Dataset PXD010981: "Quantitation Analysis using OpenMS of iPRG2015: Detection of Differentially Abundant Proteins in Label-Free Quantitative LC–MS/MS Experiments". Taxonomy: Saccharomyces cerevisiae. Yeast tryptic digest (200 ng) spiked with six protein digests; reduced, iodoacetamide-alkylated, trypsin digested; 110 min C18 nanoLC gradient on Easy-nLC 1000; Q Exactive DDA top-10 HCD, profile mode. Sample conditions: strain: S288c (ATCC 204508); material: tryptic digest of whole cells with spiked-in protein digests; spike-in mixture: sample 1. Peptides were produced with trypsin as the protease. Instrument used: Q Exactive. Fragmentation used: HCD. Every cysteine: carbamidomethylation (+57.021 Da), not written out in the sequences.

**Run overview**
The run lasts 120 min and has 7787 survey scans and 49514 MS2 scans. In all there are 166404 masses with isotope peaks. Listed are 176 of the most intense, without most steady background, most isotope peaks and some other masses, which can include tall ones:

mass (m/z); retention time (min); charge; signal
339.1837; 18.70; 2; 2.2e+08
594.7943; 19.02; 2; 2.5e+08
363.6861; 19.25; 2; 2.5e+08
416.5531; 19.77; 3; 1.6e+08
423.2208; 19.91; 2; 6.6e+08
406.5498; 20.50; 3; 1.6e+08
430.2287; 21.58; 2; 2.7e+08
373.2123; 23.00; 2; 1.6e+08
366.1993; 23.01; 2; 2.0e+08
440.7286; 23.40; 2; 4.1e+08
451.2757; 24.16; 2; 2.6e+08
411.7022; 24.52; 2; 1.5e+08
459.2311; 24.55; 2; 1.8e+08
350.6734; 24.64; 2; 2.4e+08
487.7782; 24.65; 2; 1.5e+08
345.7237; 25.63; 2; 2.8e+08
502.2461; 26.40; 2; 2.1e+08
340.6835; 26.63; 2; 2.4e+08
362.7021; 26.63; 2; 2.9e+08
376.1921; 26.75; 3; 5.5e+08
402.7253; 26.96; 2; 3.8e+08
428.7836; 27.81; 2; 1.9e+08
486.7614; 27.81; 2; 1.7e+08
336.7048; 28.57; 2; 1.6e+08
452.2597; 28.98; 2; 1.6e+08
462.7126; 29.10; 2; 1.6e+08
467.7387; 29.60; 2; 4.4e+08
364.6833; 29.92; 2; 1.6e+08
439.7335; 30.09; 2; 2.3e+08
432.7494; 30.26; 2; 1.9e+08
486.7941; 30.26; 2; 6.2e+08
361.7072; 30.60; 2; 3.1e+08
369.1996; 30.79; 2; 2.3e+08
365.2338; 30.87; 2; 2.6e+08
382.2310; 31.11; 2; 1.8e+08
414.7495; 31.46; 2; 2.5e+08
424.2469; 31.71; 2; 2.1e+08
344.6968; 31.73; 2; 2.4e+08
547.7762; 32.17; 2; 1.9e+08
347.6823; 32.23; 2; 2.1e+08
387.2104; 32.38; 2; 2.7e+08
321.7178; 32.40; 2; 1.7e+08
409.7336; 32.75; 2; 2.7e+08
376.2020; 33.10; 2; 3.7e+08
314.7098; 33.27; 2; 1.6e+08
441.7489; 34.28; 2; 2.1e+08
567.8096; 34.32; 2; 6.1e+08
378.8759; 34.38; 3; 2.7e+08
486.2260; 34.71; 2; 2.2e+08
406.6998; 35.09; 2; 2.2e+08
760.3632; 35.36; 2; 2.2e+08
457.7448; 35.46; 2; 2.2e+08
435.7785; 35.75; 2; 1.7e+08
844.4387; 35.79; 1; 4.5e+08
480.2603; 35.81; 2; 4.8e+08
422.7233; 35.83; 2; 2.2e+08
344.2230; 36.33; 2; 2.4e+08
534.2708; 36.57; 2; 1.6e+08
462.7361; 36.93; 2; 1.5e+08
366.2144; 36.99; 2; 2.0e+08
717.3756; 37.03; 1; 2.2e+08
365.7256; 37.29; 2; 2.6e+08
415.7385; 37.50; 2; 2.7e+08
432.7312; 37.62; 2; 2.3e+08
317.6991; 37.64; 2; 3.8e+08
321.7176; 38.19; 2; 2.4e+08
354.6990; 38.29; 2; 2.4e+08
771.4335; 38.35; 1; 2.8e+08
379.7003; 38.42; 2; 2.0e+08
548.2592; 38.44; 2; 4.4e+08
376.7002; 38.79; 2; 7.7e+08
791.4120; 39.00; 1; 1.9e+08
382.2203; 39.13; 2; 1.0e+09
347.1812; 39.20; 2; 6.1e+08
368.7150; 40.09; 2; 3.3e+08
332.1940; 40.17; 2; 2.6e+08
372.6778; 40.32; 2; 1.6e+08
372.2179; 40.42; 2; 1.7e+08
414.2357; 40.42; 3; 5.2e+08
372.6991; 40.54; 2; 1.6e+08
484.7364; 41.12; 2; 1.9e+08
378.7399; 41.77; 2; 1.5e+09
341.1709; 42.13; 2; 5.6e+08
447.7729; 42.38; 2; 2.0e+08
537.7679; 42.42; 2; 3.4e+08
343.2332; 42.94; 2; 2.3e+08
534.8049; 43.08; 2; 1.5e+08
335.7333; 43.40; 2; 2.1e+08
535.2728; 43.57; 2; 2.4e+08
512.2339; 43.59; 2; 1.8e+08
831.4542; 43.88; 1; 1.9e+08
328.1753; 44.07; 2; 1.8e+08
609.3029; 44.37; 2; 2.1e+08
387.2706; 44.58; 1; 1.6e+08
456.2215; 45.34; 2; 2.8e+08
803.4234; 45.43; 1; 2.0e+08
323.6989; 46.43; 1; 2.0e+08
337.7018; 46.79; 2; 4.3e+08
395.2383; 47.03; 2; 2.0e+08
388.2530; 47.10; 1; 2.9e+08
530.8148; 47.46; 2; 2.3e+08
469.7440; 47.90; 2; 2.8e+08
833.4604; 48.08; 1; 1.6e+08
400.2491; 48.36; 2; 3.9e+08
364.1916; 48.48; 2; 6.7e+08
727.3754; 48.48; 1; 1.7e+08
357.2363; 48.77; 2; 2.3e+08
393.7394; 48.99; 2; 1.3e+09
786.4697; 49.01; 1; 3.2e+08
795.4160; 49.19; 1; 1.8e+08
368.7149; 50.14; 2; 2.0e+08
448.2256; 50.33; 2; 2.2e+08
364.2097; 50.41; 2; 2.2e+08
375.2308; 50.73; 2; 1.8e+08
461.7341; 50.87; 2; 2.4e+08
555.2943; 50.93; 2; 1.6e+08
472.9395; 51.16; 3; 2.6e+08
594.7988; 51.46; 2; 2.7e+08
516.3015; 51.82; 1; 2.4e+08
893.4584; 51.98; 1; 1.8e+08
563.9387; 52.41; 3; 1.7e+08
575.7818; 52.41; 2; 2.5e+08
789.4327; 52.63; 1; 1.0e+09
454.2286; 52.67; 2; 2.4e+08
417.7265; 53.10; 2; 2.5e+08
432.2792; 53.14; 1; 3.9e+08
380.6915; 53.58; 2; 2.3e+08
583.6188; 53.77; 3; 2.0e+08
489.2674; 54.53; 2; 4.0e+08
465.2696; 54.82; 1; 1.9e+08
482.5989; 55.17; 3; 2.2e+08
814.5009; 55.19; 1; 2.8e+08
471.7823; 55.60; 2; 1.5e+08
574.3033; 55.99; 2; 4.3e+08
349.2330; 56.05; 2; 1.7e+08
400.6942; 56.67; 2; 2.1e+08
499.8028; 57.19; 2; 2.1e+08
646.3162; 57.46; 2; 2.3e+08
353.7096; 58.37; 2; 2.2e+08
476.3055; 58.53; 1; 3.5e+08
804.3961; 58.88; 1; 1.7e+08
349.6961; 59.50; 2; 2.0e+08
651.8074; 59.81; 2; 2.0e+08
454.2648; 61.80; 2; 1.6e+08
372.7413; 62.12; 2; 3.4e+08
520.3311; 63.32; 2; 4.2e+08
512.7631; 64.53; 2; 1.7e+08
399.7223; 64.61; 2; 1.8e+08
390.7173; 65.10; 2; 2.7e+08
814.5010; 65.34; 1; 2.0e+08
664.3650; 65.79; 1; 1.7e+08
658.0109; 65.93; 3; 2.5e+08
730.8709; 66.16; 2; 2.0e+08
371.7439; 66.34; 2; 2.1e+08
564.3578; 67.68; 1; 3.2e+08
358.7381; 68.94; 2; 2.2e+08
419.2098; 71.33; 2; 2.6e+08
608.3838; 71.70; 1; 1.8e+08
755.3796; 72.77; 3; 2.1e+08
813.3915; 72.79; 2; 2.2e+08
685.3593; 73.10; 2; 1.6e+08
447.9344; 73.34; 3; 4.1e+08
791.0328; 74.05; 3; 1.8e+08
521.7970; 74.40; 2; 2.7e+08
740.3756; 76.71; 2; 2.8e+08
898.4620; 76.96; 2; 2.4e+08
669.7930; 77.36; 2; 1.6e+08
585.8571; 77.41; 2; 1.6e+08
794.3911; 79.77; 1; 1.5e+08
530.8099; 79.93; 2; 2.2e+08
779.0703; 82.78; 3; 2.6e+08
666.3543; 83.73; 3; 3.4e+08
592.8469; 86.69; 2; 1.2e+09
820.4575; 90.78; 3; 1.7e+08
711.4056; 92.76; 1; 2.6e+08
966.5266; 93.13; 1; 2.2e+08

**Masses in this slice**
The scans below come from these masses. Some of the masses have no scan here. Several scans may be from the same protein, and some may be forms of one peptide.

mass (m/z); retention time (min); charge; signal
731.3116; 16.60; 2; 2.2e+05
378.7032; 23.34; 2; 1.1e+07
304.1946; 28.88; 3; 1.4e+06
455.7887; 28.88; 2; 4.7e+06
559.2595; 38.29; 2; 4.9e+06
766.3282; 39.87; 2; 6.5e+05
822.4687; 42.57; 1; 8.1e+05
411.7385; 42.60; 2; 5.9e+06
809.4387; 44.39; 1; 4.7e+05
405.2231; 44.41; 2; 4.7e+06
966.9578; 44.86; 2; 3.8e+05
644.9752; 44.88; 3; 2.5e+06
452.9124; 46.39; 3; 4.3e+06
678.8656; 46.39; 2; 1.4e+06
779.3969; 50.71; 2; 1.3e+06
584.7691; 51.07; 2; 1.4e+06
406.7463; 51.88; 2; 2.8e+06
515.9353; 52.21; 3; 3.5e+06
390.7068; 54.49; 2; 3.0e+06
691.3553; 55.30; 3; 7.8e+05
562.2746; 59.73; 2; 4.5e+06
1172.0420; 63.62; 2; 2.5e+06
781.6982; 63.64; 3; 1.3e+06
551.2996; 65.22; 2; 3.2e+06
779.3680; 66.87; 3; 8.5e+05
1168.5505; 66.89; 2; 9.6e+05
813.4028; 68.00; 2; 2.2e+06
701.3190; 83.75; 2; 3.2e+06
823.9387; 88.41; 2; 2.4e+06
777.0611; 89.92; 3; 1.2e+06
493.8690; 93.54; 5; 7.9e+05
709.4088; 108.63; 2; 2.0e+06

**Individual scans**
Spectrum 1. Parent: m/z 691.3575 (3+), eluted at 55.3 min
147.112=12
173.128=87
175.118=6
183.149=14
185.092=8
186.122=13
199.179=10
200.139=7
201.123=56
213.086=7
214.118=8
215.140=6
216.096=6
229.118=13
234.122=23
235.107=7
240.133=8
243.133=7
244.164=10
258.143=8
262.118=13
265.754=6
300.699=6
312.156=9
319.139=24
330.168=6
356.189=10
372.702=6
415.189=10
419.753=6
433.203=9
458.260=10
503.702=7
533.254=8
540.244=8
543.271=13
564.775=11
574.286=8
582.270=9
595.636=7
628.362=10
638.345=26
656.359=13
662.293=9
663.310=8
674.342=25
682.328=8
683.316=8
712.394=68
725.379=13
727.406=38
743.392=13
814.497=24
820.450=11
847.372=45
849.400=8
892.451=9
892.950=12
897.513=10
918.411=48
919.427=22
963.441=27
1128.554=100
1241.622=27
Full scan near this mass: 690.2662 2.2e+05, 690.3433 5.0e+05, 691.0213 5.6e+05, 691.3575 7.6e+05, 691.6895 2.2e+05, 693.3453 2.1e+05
Candidates:
1. SLSPTSEKIPIAGQEQEEK as its M+1 isotope	confident, 99%
From: Nucleoporin NUP159 (NUP159, P40477)
Interpreted peaks:
147.11  y1
533.25  y4
662.29  y5
847.37  y7
918.41  y8
1128.55  y10
564.78  y10^2
1241.62  y11
892.45  y16^2
201.12  b2
258.14  y2-H2O
415.19  y7-H2O^2
173.13  a2
458.26  internal SEKI
543.27  internal PTSEK
656.36  internal PTSEKI
892.95  y16^2 M+1

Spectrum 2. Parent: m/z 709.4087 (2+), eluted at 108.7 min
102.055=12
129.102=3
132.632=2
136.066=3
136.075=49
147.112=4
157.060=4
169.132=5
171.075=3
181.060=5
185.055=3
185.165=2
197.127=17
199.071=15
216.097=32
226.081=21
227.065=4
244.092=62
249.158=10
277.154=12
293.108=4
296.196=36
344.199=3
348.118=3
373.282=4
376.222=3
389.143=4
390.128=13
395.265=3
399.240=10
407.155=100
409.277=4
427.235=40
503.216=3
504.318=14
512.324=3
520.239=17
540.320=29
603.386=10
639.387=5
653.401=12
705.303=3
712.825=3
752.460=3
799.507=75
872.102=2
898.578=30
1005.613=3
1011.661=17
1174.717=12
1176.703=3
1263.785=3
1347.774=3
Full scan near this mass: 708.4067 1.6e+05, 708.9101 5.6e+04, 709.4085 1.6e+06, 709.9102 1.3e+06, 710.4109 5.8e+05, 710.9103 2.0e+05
Candidates:
1. NEYLVPVVMILK	confident, 99%
From: DNA-directed RNA polymerase I subunit RPA135 (RPA135, P22138)
Interpreted peaks:
147.11  y1
373.28  y3
504.32  y4
603.39  y5
799.51  y7
898.58  y8
1011.66  y9
1174.72  y10
244.09  b2
407.16  b3
520.24  b4
129.10  y1-H2O
226.08  b2-H2O
227.07  b2-NH3
389.14  b3-H2O
390.13  b3-NH3
503.22  b4-NH3
216.10  a2
169.13  internal VP-CO
197.13  internal VP
249.16  internal YL-CO
277.15  internal YL
296.20  internal VPV
344.20  internal VMI
376.22  internal YLV
395.27  internal VPVV
409.28  internal LVPV
427.24  internal PVVM
540.32  internal PVVMI
653.40  internal PVVMIL
102.06  immonium E
136.08  immonium Y

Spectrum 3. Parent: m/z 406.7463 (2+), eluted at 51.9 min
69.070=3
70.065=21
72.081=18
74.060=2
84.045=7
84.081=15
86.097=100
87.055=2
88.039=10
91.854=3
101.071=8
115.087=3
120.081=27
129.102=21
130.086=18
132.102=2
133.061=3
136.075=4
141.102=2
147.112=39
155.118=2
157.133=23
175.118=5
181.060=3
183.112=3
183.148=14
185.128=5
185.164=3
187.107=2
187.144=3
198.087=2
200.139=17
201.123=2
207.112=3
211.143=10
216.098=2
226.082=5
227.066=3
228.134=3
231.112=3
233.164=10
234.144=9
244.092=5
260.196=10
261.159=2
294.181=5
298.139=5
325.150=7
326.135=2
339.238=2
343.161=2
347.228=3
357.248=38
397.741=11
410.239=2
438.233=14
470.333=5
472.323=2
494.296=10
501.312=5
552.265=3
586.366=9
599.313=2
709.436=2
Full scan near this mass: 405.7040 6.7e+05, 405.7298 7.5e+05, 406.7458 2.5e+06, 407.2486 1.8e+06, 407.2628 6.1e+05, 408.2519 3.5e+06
Candidates:
1. QDVIPLK	confident, 99%
From: Dehydrodolichyl diphosphate synthase complex subunit NUS1 (NUS1, Q12063)
Interpreted peaks:
147.11  y1
260.20  y2
357.25  y3
470.33  y4
244.09  b2
343.16  b3
129.10  y1-H2O
130.09  y1-NH3
339.24  y3-H2O
226.08  b2-H2O
227.07  b2-NH3
325.15  b3-H2O
326.14  b3-NH3
438.23  b4-H2O
101.07  a1
216.10  a2
397.74  p-H2O^2
183.15  internal IP-CO
211.14  internal IP
70.07  immonium P
72.08  immonium V
84.05  immonium Q-NH3
84.08  immonium K-NH3
86.10  immonium L/I
88.04  immonium D

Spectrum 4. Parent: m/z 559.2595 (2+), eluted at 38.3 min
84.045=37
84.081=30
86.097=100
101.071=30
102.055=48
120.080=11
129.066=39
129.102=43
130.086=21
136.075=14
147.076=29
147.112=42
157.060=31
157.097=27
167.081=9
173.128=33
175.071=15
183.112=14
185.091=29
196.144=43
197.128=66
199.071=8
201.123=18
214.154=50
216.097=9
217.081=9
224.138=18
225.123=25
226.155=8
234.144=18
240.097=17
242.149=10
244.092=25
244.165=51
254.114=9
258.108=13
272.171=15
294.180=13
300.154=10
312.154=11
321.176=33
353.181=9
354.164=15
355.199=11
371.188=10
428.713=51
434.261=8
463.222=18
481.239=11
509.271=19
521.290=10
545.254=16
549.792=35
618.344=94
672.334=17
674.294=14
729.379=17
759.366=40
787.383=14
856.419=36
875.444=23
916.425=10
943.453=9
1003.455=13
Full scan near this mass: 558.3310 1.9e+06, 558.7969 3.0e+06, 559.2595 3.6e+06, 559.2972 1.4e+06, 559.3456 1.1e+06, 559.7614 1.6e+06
Candidates:
1. SSSPSYSQFK	confident, 99%
From: Actin cytoskeleton-regulatory complex protein PAN1 (PAN1, P32521)
Interpreted peaks:
147.11  y1
294.18  y2
509.27  y4
672.33  y5
759.37  y6
856.42  y7
428.71  y7^2
943.45  y8
175.07  b2
129.10  y1-H2O
130.09  y1-NH3
463.22  y8-H2O^2
157.06  b2-H2O
244.09  b3-H2O
147.08  a2
84.05  immonium Q-NH3
84.08  immonium K-NH3
101.07  immonium Q
120.08  immonium F
136.08  immonium Y
Probable co-eluting peptide: QIEQPSLSSK [z=2] - y2 234.14, b2 242.15, y3 321.18, y4 434.26, y5 521.29, y6 618.34, y8 875.44

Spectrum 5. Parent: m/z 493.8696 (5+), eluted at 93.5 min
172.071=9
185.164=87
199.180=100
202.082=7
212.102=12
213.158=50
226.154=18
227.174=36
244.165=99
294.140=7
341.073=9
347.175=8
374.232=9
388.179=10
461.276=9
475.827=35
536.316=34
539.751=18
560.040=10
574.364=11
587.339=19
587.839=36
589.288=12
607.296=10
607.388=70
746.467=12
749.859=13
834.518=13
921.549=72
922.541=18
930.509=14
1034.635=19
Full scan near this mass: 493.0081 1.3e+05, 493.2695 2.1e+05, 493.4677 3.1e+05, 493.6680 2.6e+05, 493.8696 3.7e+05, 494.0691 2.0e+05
Candidates: no peptide assigned

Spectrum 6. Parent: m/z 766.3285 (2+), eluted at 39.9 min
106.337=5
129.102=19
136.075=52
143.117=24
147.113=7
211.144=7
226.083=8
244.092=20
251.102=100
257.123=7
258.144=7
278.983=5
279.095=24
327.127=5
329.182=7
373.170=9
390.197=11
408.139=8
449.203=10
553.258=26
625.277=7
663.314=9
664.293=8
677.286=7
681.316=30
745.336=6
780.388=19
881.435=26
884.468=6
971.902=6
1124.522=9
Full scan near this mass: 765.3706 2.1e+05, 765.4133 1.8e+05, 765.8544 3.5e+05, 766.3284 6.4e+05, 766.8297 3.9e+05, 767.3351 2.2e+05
Candidates:
1. DYENETVQYNEK	confident, 99%
From: Regulatory protein SWI6 (SWI6, P09959)
Interpreted peaks:
147.11  y1
390.20  y3
553.26  y4
681.32  y5
780.39  y6
881.44  y7
1124.52  y9
279.10  b2
408.14  b3
129.10  y1-H2O
258.14  y2-H2O
373.17  y3-NH3
663.31  y5-H2O
664.29  y5-NH3
251.10  a2
226.08  internal EN-H2O
244.09  internal EN
329.18  internal TVQ
136.08  immonium Y

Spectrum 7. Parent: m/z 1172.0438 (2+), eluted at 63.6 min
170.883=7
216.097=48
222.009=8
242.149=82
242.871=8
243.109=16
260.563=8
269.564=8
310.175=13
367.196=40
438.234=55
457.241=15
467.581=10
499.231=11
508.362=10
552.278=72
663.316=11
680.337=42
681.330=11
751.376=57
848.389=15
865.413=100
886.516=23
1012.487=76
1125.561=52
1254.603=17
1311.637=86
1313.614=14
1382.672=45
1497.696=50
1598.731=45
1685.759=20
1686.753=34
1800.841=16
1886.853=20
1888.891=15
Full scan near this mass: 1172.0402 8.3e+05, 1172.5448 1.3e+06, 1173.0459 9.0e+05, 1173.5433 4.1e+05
Candidates:
1. LQNTSNSTDAGELFNAQNAGYK	confident, 99%
From: Ribose-phosphate pyrophosphokinase 5 (PRS5, Q12265)
Interpreted peaks:
310.18  y2
367.20  y3
438.23  y4
552.28  y5
680.34  y6
751.38  y7
865.41  y8
1012.49  y9
1125.56  y10
1254.60  y11
1311.64  y12
1382.67  y13
1497.70  y14
1598.73  y15
1685.76  y16
1886.85  y18
242.15  b2
457.24  b4
663.32  y6-NH3
848.39  y8-NH3
1313.61  b13-H2O
216.10  internal NT
243.11  internal QN
1686.75  y16 M+1

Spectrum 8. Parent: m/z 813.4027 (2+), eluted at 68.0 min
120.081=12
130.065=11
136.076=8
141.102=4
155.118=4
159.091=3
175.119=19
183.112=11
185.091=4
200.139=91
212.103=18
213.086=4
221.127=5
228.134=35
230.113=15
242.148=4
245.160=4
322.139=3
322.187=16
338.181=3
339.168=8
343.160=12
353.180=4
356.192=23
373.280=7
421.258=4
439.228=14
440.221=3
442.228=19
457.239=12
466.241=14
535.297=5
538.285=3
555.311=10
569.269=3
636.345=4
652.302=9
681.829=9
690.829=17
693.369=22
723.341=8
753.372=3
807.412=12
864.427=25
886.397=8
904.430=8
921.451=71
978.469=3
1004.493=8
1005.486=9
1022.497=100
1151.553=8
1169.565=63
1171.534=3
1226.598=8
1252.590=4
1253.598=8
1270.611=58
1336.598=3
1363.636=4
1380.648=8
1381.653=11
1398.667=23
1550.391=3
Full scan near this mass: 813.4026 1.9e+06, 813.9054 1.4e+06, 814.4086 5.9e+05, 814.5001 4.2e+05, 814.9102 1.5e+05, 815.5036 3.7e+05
Candidates:
1. NIQTFTGGNGTNVFR	confident, 99%
From: Uncharacterized GTP-binding protein YGR210C (YGR210C, P42942)
Interpreted peaks:
175.12  y1
322.19  y2
421.26  y3
535.30  y4
636.35  y5
693.37  y6
807.41  y7
864.43  y8
921.45  y9
1022.50  y10
1169.57  y11
1270.61  y12
1398.67  y13
228.13  b2
356.19  b3
457.24  b4
904.43  y9-NH3
1004.49  y10-H2O
1151.55  y11-H2O
1253.60  y12-NH3
1381.65  y13-NH3
690.83  y13-H2O^2
338.18  b3-H2O
339.17  b3-NH3
439.23  b4-H2O
200.14  a2
212.10  internal QT-H2O
230.11  internal QT
242.15  internal IQ
120.08  immonium F

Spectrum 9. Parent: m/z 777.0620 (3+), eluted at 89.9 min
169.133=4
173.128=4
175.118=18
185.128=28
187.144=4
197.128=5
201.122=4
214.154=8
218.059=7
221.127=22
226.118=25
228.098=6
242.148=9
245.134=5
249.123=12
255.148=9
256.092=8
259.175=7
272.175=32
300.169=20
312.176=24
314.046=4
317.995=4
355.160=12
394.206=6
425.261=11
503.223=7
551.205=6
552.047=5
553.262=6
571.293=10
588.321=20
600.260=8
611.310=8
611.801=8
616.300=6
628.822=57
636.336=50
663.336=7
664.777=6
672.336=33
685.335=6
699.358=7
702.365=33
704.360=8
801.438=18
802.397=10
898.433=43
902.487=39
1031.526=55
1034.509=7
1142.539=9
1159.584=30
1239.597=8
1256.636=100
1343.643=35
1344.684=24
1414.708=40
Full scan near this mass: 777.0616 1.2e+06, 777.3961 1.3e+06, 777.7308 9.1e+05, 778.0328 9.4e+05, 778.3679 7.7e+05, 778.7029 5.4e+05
Candidates:
1. LAGCTLWIASPQETVNYLHR	confident, 99%
From: IMP-specific 5'-nucleotidase 1 (ISN1, Q99312)
Interpreted peaks:
175.12  y1
312.18  y2
425.26  y3
588.32  y4
702.37  y5
801.44  y6
902.49  y7
1031.53  y8
1159.58  y9
1256.64  y10
628.82  y10^2
672.34  y11^2
1414.71  y12
185.13  b2
242.15  b3
503.22  b5
616.30  b6
802.40  b7
571.29  y4-NH3
685.34  y5-NH3
1142.54  y9-NH3
1239.60  y10-NH3
663.34  y11-H2O^2
699.36  y12-NH3^2
214.15  a3
173.13  internal TV-CO
201.12  internal TV
218.06  internal GC
226.12  internal PQ
272.18  internal LW-CO
300.17  internal LW
355.16  internal PQE

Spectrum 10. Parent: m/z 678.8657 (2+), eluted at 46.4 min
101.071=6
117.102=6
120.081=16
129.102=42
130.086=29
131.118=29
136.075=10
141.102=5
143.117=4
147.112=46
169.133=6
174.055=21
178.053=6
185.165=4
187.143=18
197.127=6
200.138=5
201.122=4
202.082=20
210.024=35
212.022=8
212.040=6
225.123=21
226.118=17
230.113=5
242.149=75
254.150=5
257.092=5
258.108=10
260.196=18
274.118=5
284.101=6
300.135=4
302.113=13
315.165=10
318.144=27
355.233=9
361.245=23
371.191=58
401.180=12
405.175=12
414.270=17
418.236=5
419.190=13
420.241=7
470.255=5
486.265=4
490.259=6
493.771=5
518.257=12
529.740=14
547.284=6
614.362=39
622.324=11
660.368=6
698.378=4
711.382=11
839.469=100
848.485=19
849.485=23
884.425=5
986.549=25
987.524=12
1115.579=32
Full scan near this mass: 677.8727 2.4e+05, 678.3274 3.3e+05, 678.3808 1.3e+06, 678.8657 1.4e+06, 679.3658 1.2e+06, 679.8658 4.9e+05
Candidates:
1. LQEFPQPVRDK	confident, 99%
From: Ferrochelatase, mitochondrial (HEM15, P16622)
Interpreted peaks:
147.11  y1
418.24  y3
614.36  y5
839.47  y7
420.24  y7^2
986.55  y8
493.77  y8^2
1115.58  y9
622.32  y10^2
242.15  b2
371.19  b3
518.26  b4
129.10  y1-H2O
130.09  y1-NH3
225.12  b2-NH3
169.13  internal PV-CO
197.13  internal PV
226.12  internal PQ
230.11  internal QE-CO
258.11  internal QE
405.18  internal QEF
101.07  immonium Q
120.08  immonium F

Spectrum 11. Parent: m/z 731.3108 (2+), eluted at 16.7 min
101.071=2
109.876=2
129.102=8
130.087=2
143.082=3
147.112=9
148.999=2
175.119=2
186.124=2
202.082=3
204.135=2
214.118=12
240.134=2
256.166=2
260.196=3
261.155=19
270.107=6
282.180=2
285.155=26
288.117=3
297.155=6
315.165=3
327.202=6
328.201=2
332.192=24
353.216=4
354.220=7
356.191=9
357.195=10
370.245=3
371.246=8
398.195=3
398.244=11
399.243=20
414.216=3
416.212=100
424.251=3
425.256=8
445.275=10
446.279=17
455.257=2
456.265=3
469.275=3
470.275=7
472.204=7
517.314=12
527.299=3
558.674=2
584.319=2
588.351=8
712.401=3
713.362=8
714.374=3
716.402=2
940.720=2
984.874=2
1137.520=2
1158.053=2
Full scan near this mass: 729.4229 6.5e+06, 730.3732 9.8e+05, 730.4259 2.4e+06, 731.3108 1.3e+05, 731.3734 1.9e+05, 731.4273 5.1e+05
Candidates: unassigned

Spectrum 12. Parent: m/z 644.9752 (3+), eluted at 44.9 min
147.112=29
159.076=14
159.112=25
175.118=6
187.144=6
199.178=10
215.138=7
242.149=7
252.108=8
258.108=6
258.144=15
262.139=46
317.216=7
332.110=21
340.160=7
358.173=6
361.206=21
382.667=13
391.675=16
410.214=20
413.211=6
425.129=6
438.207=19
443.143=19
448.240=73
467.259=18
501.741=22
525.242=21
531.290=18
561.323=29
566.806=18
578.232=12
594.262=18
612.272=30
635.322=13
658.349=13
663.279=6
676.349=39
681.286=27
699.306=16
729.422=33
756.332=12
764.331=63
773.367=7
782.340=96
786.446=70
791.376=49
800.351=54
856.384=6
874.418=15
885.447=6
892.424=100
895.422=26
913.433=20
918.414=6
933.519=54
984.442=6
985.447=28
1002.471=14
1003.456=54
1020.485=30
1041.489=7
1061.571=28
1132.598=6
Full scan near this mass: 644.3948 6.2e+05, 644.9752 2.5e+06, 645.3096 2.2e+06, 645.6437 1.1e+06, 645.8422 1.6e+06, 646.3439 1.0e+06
Candidates:
1. SVNHSSSTLQTDDISVDK	confident, 99%
From: Actin cytoskeleton-regulatory complex protein PAN1 (PAN1, P32521)
Interpreted peaks:
147.11  y1
262.14  y2
361.21  y3
448.24  y4
561.32  y5
676.35  y6
791.38  y7
892.42  y8
1020.49  y9
438.21  b4
525.24  b5
612.27  b6
699.31  b7
800.35  b8
913.43  b9
1041.49  b10
773.37  y7-H2O
874.42  y8-H2O
1002.47  y9-H2O
1003.46  y9-NH3
501.74  y9-H2O^2
594.26  b6-H2O
681.29  b7-H2O
782.34  b8-H2O
391.68  b8-H2O^2
895.42  b9-H2O
159.11  a2
410.21  a4
187.14  internal TL-CO
215.14  internal TL
242.15  internal LQ
252.11  internal NH
332.11  internal TDD

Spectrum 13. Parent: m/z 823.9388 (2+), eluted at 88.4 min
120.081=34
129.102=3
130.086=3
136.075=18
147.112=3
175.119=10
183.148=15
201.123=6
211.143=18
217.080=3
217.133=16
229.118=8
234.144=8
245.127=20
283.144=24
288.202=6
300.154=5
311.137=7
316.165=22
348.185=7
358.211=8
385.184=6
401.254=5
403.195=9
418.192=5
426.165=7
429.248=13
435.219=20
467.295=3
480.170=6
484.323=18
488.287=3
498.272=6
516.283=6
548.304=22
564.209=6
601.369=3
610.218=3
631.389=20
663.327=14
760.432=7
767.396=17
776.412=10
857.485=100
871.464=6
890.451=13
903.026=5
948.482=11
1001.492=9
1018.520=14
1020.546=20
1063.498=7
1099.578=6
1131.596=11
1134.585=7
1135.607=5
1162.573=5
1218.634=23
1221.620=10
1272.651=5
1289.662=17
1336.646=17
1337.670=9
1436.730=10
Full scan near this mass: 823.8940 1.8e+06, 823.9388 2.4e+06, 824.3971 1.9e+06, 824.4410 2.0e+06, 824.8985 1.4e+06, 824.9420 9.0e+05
Candidates:
1. LPFASLQNLDISNSK	confident, 99%
From: Nucleoporin NUP159 (NUP159, P40477)
Interpreted peaks:
147.11  y1
234.14  y2
348.19  y3
435.22  y4
548.30  y5
663.33  y6
776.41  y7
890.45  y8
1018.52  y9
1131.60  y10
1218.63  y11
1289.66  y12
1436.73  y13
767.40  y14^2
211.14  b2
358.21  b3
429.25  b4
516.28  b5
871.46  b8
1099.58  b10
129.10  y1-H2O
130.09  y1-NH3
418.19  y4-NH3
1001.49  y9-NH3
1272.65  y12-NH3
498.27  b5-H2O
183.15  a2
401.25  a4
488.29  a5
201.12  internal SL
217.13  internal PF-CO
229.12  internal LD
245.13  internal PF
316.17  internal PFA
403.20  internal PFAS
120.08  immonium F

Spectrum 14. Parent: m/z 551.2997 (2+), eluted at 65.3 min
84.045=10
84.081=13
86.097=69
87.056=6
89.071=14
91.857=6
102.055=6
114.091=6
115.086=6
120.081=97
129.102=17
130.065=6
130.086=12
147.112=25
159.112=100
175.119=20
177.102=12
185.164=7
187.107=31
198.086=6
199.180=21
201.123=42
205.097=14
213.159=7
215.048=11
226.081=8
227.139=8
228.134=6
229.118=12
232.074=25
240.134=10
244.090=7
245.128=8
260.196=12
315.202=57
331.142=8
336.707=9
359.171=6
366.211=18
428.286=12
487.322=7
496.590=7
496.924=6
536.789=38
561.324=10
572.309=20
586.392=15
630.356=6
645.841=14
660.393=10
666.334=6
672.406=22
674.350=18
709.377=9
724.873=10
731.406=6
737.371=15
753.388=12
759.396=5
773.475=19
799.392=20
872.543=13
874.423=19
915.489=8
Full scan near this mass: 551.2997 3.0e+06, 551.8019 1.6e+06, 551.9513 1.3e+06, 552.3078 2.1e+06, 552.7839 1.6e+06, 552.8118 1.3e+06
Candidates:
1. SVENPFLPAK	confident, 99%
From: Nucleoporin NUP159 (NUP159, P40477)
Interpreted peaks:
147.11  y1
315.20  y3
428.29  y4
672.41  y6
336.71  y6^2
915.49  y8
187.11  b2
129.10  y1-H2O
130.09  y1-NH3
201.12  y2-NH3
159.11  a2
226.08  internal EN-H2O
229.12  internal VE
244.09  internal EN
245.13  internal PF
359.17  internal NPF
84.05  immonium E-H2O
84.08  immonium K-NH3
86.10  immonium L/I
87.06  immonium N
102.06  immonium E
120.08  immonium F

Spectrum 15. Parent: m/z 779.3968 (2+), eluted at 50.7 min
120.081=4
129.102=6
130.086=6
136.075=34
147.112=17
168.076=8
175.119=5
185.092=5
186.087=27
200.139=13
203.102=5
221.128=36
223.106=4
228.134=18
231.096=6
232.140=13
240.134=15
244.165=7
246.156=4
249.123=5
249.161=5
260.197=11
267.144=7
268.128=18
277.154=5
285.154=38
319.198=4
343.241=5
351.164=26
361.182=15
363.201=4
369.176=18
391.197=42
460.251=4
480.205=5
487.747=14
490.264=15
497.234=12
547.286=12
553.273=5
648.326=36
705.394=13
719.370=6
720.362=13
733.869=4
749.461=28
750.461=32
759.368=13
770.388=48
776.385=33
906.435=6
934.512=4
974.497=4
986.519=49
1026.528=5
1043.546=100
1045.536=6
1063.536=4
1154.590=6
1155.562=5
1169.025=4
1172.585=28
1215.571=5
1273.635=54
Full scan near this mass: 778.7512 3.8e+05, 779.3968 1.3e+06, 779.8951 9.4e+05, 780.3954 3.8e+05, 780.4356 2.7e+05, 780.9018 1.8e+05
Candidates:
1. QGVTEGPIQTSVEGR	confident, 99%
From: Non-selective voltage-gated ion channel 2 (POR2, P40478)
Interpreted peaks:
175.12  y1
232.14  y2
361.18  y3
460.25  y4
547.29  y5
648.33  y6
776.39  y7
986.52  y9
1043.55  y10
1172.59  y11
1273.64  y12
186.09  b2
285.15  b3
759.37  y7-NH3
1026.53  y10-NH3
1155.56  y11-NH3
168.08  b2-H2O
267.14  b3-H2O
268.13  b3-NH3
369.18  b4-NH3
497.23  b5-H2O
770.39  p-H2O^2
203.10  internal TE-CO
231.10  internal TE

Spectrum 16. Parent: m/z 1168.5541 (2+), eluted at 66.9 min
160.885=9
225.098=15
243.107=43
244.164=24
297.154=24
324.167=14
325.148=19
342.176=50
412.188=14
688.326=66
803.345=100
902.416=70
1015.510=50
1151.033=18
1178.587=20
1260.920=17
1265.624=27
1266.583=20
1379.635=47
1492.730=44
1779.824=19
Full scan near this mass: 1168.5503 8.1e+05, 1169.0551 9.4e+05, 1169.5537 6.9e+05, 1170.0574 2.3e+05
Candidates:
1. QNVSQGTELNSYLVDNNDTPK	confident, 99%
From: Polyphosphatase (PPX1, P38698)
Interpreted peaks:
244.16  y2
688.33  y6
803.35  y7
902.42  y8
1015.51  y9
1178.59  y10
1265.62  y11
1379.64  y12
1492.73  y13
1779.82  y16
243.11  b2
342.18  b3
225.10  b2-H2O
324.17  b3-H2O
325.15  b3-NH3
412.19  b4-NH3

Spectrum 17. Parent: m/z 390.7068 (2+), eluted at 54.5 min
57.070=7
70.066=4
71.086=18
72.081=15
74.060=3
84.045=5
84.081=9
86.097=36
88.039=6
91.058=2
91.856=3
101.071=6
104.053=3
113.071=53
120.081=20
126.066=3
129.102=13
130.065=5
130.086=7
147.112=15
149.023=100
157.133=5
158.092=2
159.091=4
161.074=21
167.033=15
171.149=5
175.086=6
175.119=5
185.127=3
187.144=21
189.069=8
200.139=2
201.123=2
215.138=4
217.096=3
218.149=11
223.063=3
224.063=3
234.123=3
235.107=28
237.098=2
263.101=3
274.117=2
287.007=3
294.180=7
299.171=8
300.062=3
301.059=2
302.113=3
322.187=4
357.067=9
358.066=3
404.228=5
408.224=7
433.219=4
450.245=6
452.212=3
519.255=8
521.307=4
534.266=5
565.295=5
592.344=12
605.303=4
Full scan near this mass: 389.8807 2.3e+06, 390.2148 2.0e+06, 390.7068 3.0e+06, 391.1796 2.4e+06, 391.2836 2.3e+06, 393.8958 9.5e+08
Candidates:
1. GMAINFK	confident, 99%
From: DNA-directed RNA polymerase I subunit RPA135 (RPA135, P22138)
Interpreted peaks:
147.11  y1
294.18  y2
408.22  y3
521.31  y4
592.34  y5
189.07  b2
129.10  y1-H2O
130.09  y1-NH3
161.07  a2
299.17  internal AIN
84.08  immonium K-NH3
86.10  immonium L/I
104.05  immonium M
120.08  immonium F

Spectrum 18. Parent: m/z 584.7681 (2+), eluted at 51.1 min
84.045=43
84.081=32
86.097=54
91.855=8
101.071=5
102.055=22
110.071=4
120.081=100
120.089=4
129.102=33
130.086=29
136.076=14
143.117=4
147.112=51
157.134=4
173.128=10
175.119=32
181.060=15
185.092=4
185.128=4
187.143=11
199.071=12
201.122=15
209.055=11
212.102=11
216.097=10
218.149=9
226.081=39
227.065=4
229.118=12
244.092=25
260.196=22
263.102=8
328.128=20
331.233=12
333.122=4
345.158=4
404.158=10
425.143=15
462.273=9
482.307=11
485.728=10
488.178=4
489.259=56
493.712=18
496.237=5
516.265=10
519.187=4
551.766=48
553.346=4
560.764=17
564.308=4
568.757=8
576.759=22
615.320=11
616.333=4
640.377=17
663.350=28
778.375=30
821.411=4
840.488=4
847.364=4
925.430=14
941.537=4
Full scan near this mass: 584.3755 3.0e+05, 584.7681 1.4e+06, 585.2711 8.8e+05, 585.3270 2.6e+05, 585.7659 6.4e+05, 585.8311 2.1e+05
Candidates:
1. ENFDSNMAIK	confident, 99%
From: Nucleoporin NUP159 (NUP159, P40477)
Interpreted peaks:
147.11  y1
260.20  y2
331.23  y3
462.27  y4
663.35  y6
778.38  y7
244.09  b2
129.10  y1-H2O
130.09  y1-NH3
226.08  b2-H2O
227.07  b2-NH3
488.18  b4-H2O
102.06  a1
216.10  a2
157.13  internal AI-CO
185.13  internal AI
263.10  internal FD
333.12  internal SNM
404.16  internal SNMA
84.05  immonium E-H2O
84.08  immonium K-NH3
86.10  immonium L/I
120.08  immonium F
Probable co-eluting peptide: VETTVSAPPIR [z=2] - y1 175.12, b2 229.12, y4 482.31, y5 553.35, y6 640.38, y8 840.49, y9 941.54

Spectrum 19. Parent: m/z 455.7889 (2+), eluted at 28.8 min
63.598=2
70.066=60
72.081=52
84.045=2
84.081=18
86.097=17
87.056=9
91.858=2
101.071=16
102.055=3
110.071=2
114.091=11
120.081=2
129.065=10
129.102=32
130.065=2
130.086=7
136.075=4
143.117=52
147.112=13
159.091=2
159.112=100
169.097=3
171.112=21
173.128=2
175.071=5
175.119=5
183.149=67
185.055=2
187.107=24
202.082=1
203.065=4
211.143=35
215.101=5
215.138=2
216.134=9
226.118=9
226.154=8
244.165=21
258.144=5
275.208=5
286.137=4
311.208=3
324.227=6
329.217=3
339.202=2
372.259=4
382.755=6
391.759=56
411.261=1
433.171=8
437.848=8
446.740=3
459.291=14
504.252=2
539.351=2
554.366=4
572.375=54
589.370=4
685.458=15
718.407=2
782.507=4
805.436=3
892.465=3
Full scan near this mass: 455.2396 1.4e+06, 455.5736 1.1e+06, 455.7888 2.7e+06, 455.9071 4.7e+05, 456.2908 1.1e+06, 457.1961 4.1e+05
Candidates:
1. GAPIISKPK	confident, 99%
From: Ribose-phosphate pyrophosphokinase 5 (PRS5, Q12265)
Interpreted peaks:
147.11  y1
244.17  y2
372.26  y3
459.29  y4
572.38  y5
685.46  y6
782.51  y7
391.76  y7^2
129.07  b2
226.12  b3
339.20  b4
129.10  y1-H2O
130.09  y1-NH3
226.15  y2-H2O
554.37  y5-H2O
382.76  y7-H2O^2
101.07  a2
311.21  a4
324.23  internal PII
329.22  internal ISK
411.26  internal PIIS
539.35  internal PIISK
70.07  immonium P
84.08  immonium K-NH3
86.10  immonium L/I

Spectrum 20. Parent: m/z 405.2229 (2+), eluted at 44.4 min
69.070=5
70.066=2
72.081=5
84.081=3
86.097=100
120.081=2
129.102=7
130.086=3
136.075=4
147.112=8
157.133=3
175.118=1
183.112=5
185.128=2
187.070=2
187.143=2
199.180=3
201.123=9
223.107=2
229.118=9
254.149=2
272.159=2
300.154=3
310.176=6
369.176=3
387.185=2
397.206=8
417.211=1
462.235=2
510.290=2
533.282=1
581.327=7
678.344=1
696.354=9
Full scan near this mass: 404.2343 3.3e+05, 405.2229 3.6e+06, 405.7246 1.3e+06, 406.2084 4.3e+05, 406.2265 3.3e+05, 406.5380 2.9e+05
Candidates:
1. IDALSYK	confident, 99%
From: Actin cytoskeleton-regulatory complex protein PAN1 (PAN1, P32521)
Interpreted peaks:
147.11  y1
310.18  y2
397.21  y3
510.29  y4
581.33  y5
696.35  y6
229.12  b2
300.15  b3
129.10  y1-H2O
130.09  y1-NH3
678.34  y6-H2O
201.12  a2
272.16  a3
157.13  internal AL-CO
185.13  internal AL
187.07  internal DA
387.19  internal DALS
84.08  immonium K-NH3
86.10  immonium L/I
136.08  immonium Y

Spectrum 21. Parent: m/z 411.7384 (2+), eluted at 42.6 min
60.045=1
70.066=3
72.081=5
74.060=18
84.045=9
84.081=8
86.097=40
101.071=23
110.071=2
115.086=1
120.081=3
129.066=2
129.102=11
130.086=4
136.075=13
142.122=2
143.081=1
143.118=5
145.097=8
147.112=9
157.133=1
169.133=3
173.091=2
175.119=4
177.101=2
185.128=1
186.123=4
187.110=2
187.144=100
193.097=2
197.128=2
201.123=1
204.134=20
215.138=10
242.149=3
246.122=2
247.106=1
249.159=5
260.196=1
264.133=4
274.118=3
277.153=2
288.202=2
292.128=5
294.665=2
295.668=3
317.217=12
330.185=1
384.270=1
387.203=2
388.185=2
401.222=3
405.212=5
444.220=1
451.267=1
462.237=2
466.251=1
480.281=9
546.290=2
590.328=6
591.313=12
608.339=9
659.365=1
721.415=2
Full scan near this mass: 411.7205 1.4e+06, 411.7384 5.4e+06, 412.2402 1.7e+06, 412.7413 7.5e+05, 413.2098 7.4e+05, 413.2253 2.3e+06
Candidates:
1. TLQYLGK	confident, 99%
From: Ribose-phosphate pyrophosphokinase 5 (PRS5, Q12265)
Interpreted peaks:
147.11  y1
204.13  y2
317.22  y3
480.28  y4
608.34  y5
721.42  y6
215.14  b2
129.10  y1-H2O
130.09  y1-NH3
186.12  y2-H2O
591.31  y5-NH3
197.13  b2-H2O
74.06  a1
187.14  a2
242.15  internal LQ
249.16  internal YL-CO
264.13  internal QY-CO
277.15  internal YL
292.13  internal QY
405.21  internal LQY
462.24  internal QYLG
84.05  immonium Q-NH3
84.08  immonium K-NH3
86.10  immonium L/I
101.07  immonium Q
136.08  immonium Y

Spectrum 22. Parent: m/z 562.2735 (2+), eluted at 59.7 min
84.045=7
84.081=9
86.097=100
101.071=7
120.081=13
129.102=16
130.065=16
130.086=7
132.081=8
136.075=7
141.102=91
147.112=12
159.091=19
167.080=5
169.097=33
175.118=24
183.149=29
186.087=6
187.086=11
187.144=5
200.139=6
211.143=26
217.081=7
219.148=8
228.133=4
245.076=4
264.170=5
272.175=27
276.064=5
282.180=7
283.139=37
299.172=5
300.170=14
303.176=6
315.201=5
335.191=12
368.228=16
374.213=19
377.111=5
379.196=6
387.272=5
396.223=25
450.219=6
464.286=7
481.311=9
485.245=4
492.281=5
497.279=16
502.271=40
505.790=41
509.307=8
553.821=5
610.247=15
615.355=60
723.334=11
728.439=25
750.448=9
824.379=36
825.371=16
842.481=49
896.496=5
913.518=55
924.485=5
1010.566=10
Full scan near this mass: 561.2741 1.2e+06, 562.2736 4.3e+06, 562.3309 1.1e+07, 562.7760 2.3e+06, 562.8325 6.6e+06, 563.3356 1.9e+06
Candidates:
1. IWTLCDTSK	confident, 99%
From: Actin cytoskeleton-regulatory complex protein PAN1 (PAN1, P32521)
Interpreted peaks:
147.11  y1
335.19  y3
450.22  y4
610.25  y5
723.33  y6
824.38  y7
300.17  b2
129.10  y1-H2O
130.09  y1-NH3
272.18  a2
377.11  internal CDT
84.08  immonium K-NH3
86.10  immonium L/I
159.09  immonium W

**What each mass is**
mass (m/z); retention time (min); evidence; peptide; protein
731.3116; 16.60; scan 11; unknown; -
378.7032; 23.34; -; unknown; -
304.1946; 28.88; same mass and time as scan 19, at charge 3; GAPIISKPK; PRS5
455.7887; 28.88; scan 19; GAPIISKPK; PRS5
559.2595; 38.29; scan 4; SSSPSYSQFK; PAN1
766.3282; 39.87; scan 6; DYENETVQYNEK; SWI6
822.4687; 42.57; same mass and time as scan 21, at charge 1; TLQYLGK; PRS5
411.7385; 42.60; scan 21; TLQYLGK; PRS5
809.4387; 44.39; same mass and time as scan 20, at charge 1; IDALSYK; PAN1
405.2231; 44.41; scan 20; IDALSYK; PAN1
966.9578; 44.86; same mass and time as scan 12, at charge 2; SVNHSSSTLQTDDISVDK; PAN1
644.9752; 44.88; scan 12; SVNHSSSTLQTDDISVDK; PAN1
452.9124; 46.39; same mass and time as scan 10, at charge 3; LQEFPQPVRDK; HEM15
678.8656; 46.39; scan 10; LQEFPQPVRDK; HEM15
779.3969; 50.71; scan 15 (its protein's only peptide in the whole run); QGVTEGPIQTSVEGR; POR2 (rests on one peptide)
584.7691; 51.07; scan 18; ENFDSNMAIK; NUP159
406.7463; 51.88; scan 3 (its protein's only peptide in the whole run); QDVIPLK; NUS1 (rests on one peptide)
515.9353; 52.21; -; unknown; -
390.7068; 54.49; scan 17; GMAINFK; RPA135
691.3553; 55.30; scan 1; SLSPTSEKIPIAGQEQEEK as its M+1 isotope; NUP159
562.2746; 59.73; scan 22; IWTLCDTSK; PAN1
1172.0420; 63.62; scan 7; LQNTSNSTDAGELFNAQNAGYK; PRS5
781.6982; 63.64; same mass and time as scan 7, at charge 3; LQNTSNSTDAGELFNAQNAGYK; PRS5
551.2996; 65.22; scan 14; SVENPFLPAK; NUP159
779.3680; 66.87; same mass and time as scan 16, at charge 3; QNVSQGTELNSYLVDNNDTPK; PPX1
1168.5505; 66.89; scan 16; QNVSQGTELNSYLVDNNDTPK; PPX1
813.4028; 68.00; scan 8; NIQTFTGGNGTNVFR; YGR210C
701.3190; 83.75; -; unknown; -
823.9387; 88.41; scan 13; LPFASLQNLDISNSK; NUP159
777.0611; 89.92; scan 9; LAGCTLWIASPQETVNYLHR; ISN1
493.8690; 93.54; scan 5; unknown; -
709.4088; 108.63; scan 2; NEYLVPVVMILK; RPA135

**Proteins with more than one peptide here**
- Scans 1, 13, 14 and 18: 4 peptides of Nucleoporin NUP159 (NUP159, P40477). These scans cover residues 34-48, 402-420, 909-918 and 1025-1034 of its 1460 residues.
- Scans 2 and 17: 2 peptides of DNA-directed RNA polymerase I subunit RPA135 (RPA135, P22138). These scans cover residues 267-278 and 435-441 of its 1203 residues.
- Scans 4, 12, 20 and 22: 4 peptides of Actin cytoskeleton-regulatory complex protein PAN1 (PAN1, P32521). These scans cover residues 311-319, 713-719, 753-770 and 1001-1010 of its 1480 residues.
- Scans 7, 19 and 21: 3 peptides of Ribose-phosphate pyrophosphokinase 5 (PRS5, Q12265). These scans cover residues 108-116, 195-216 and 457-463 of its 496 residues.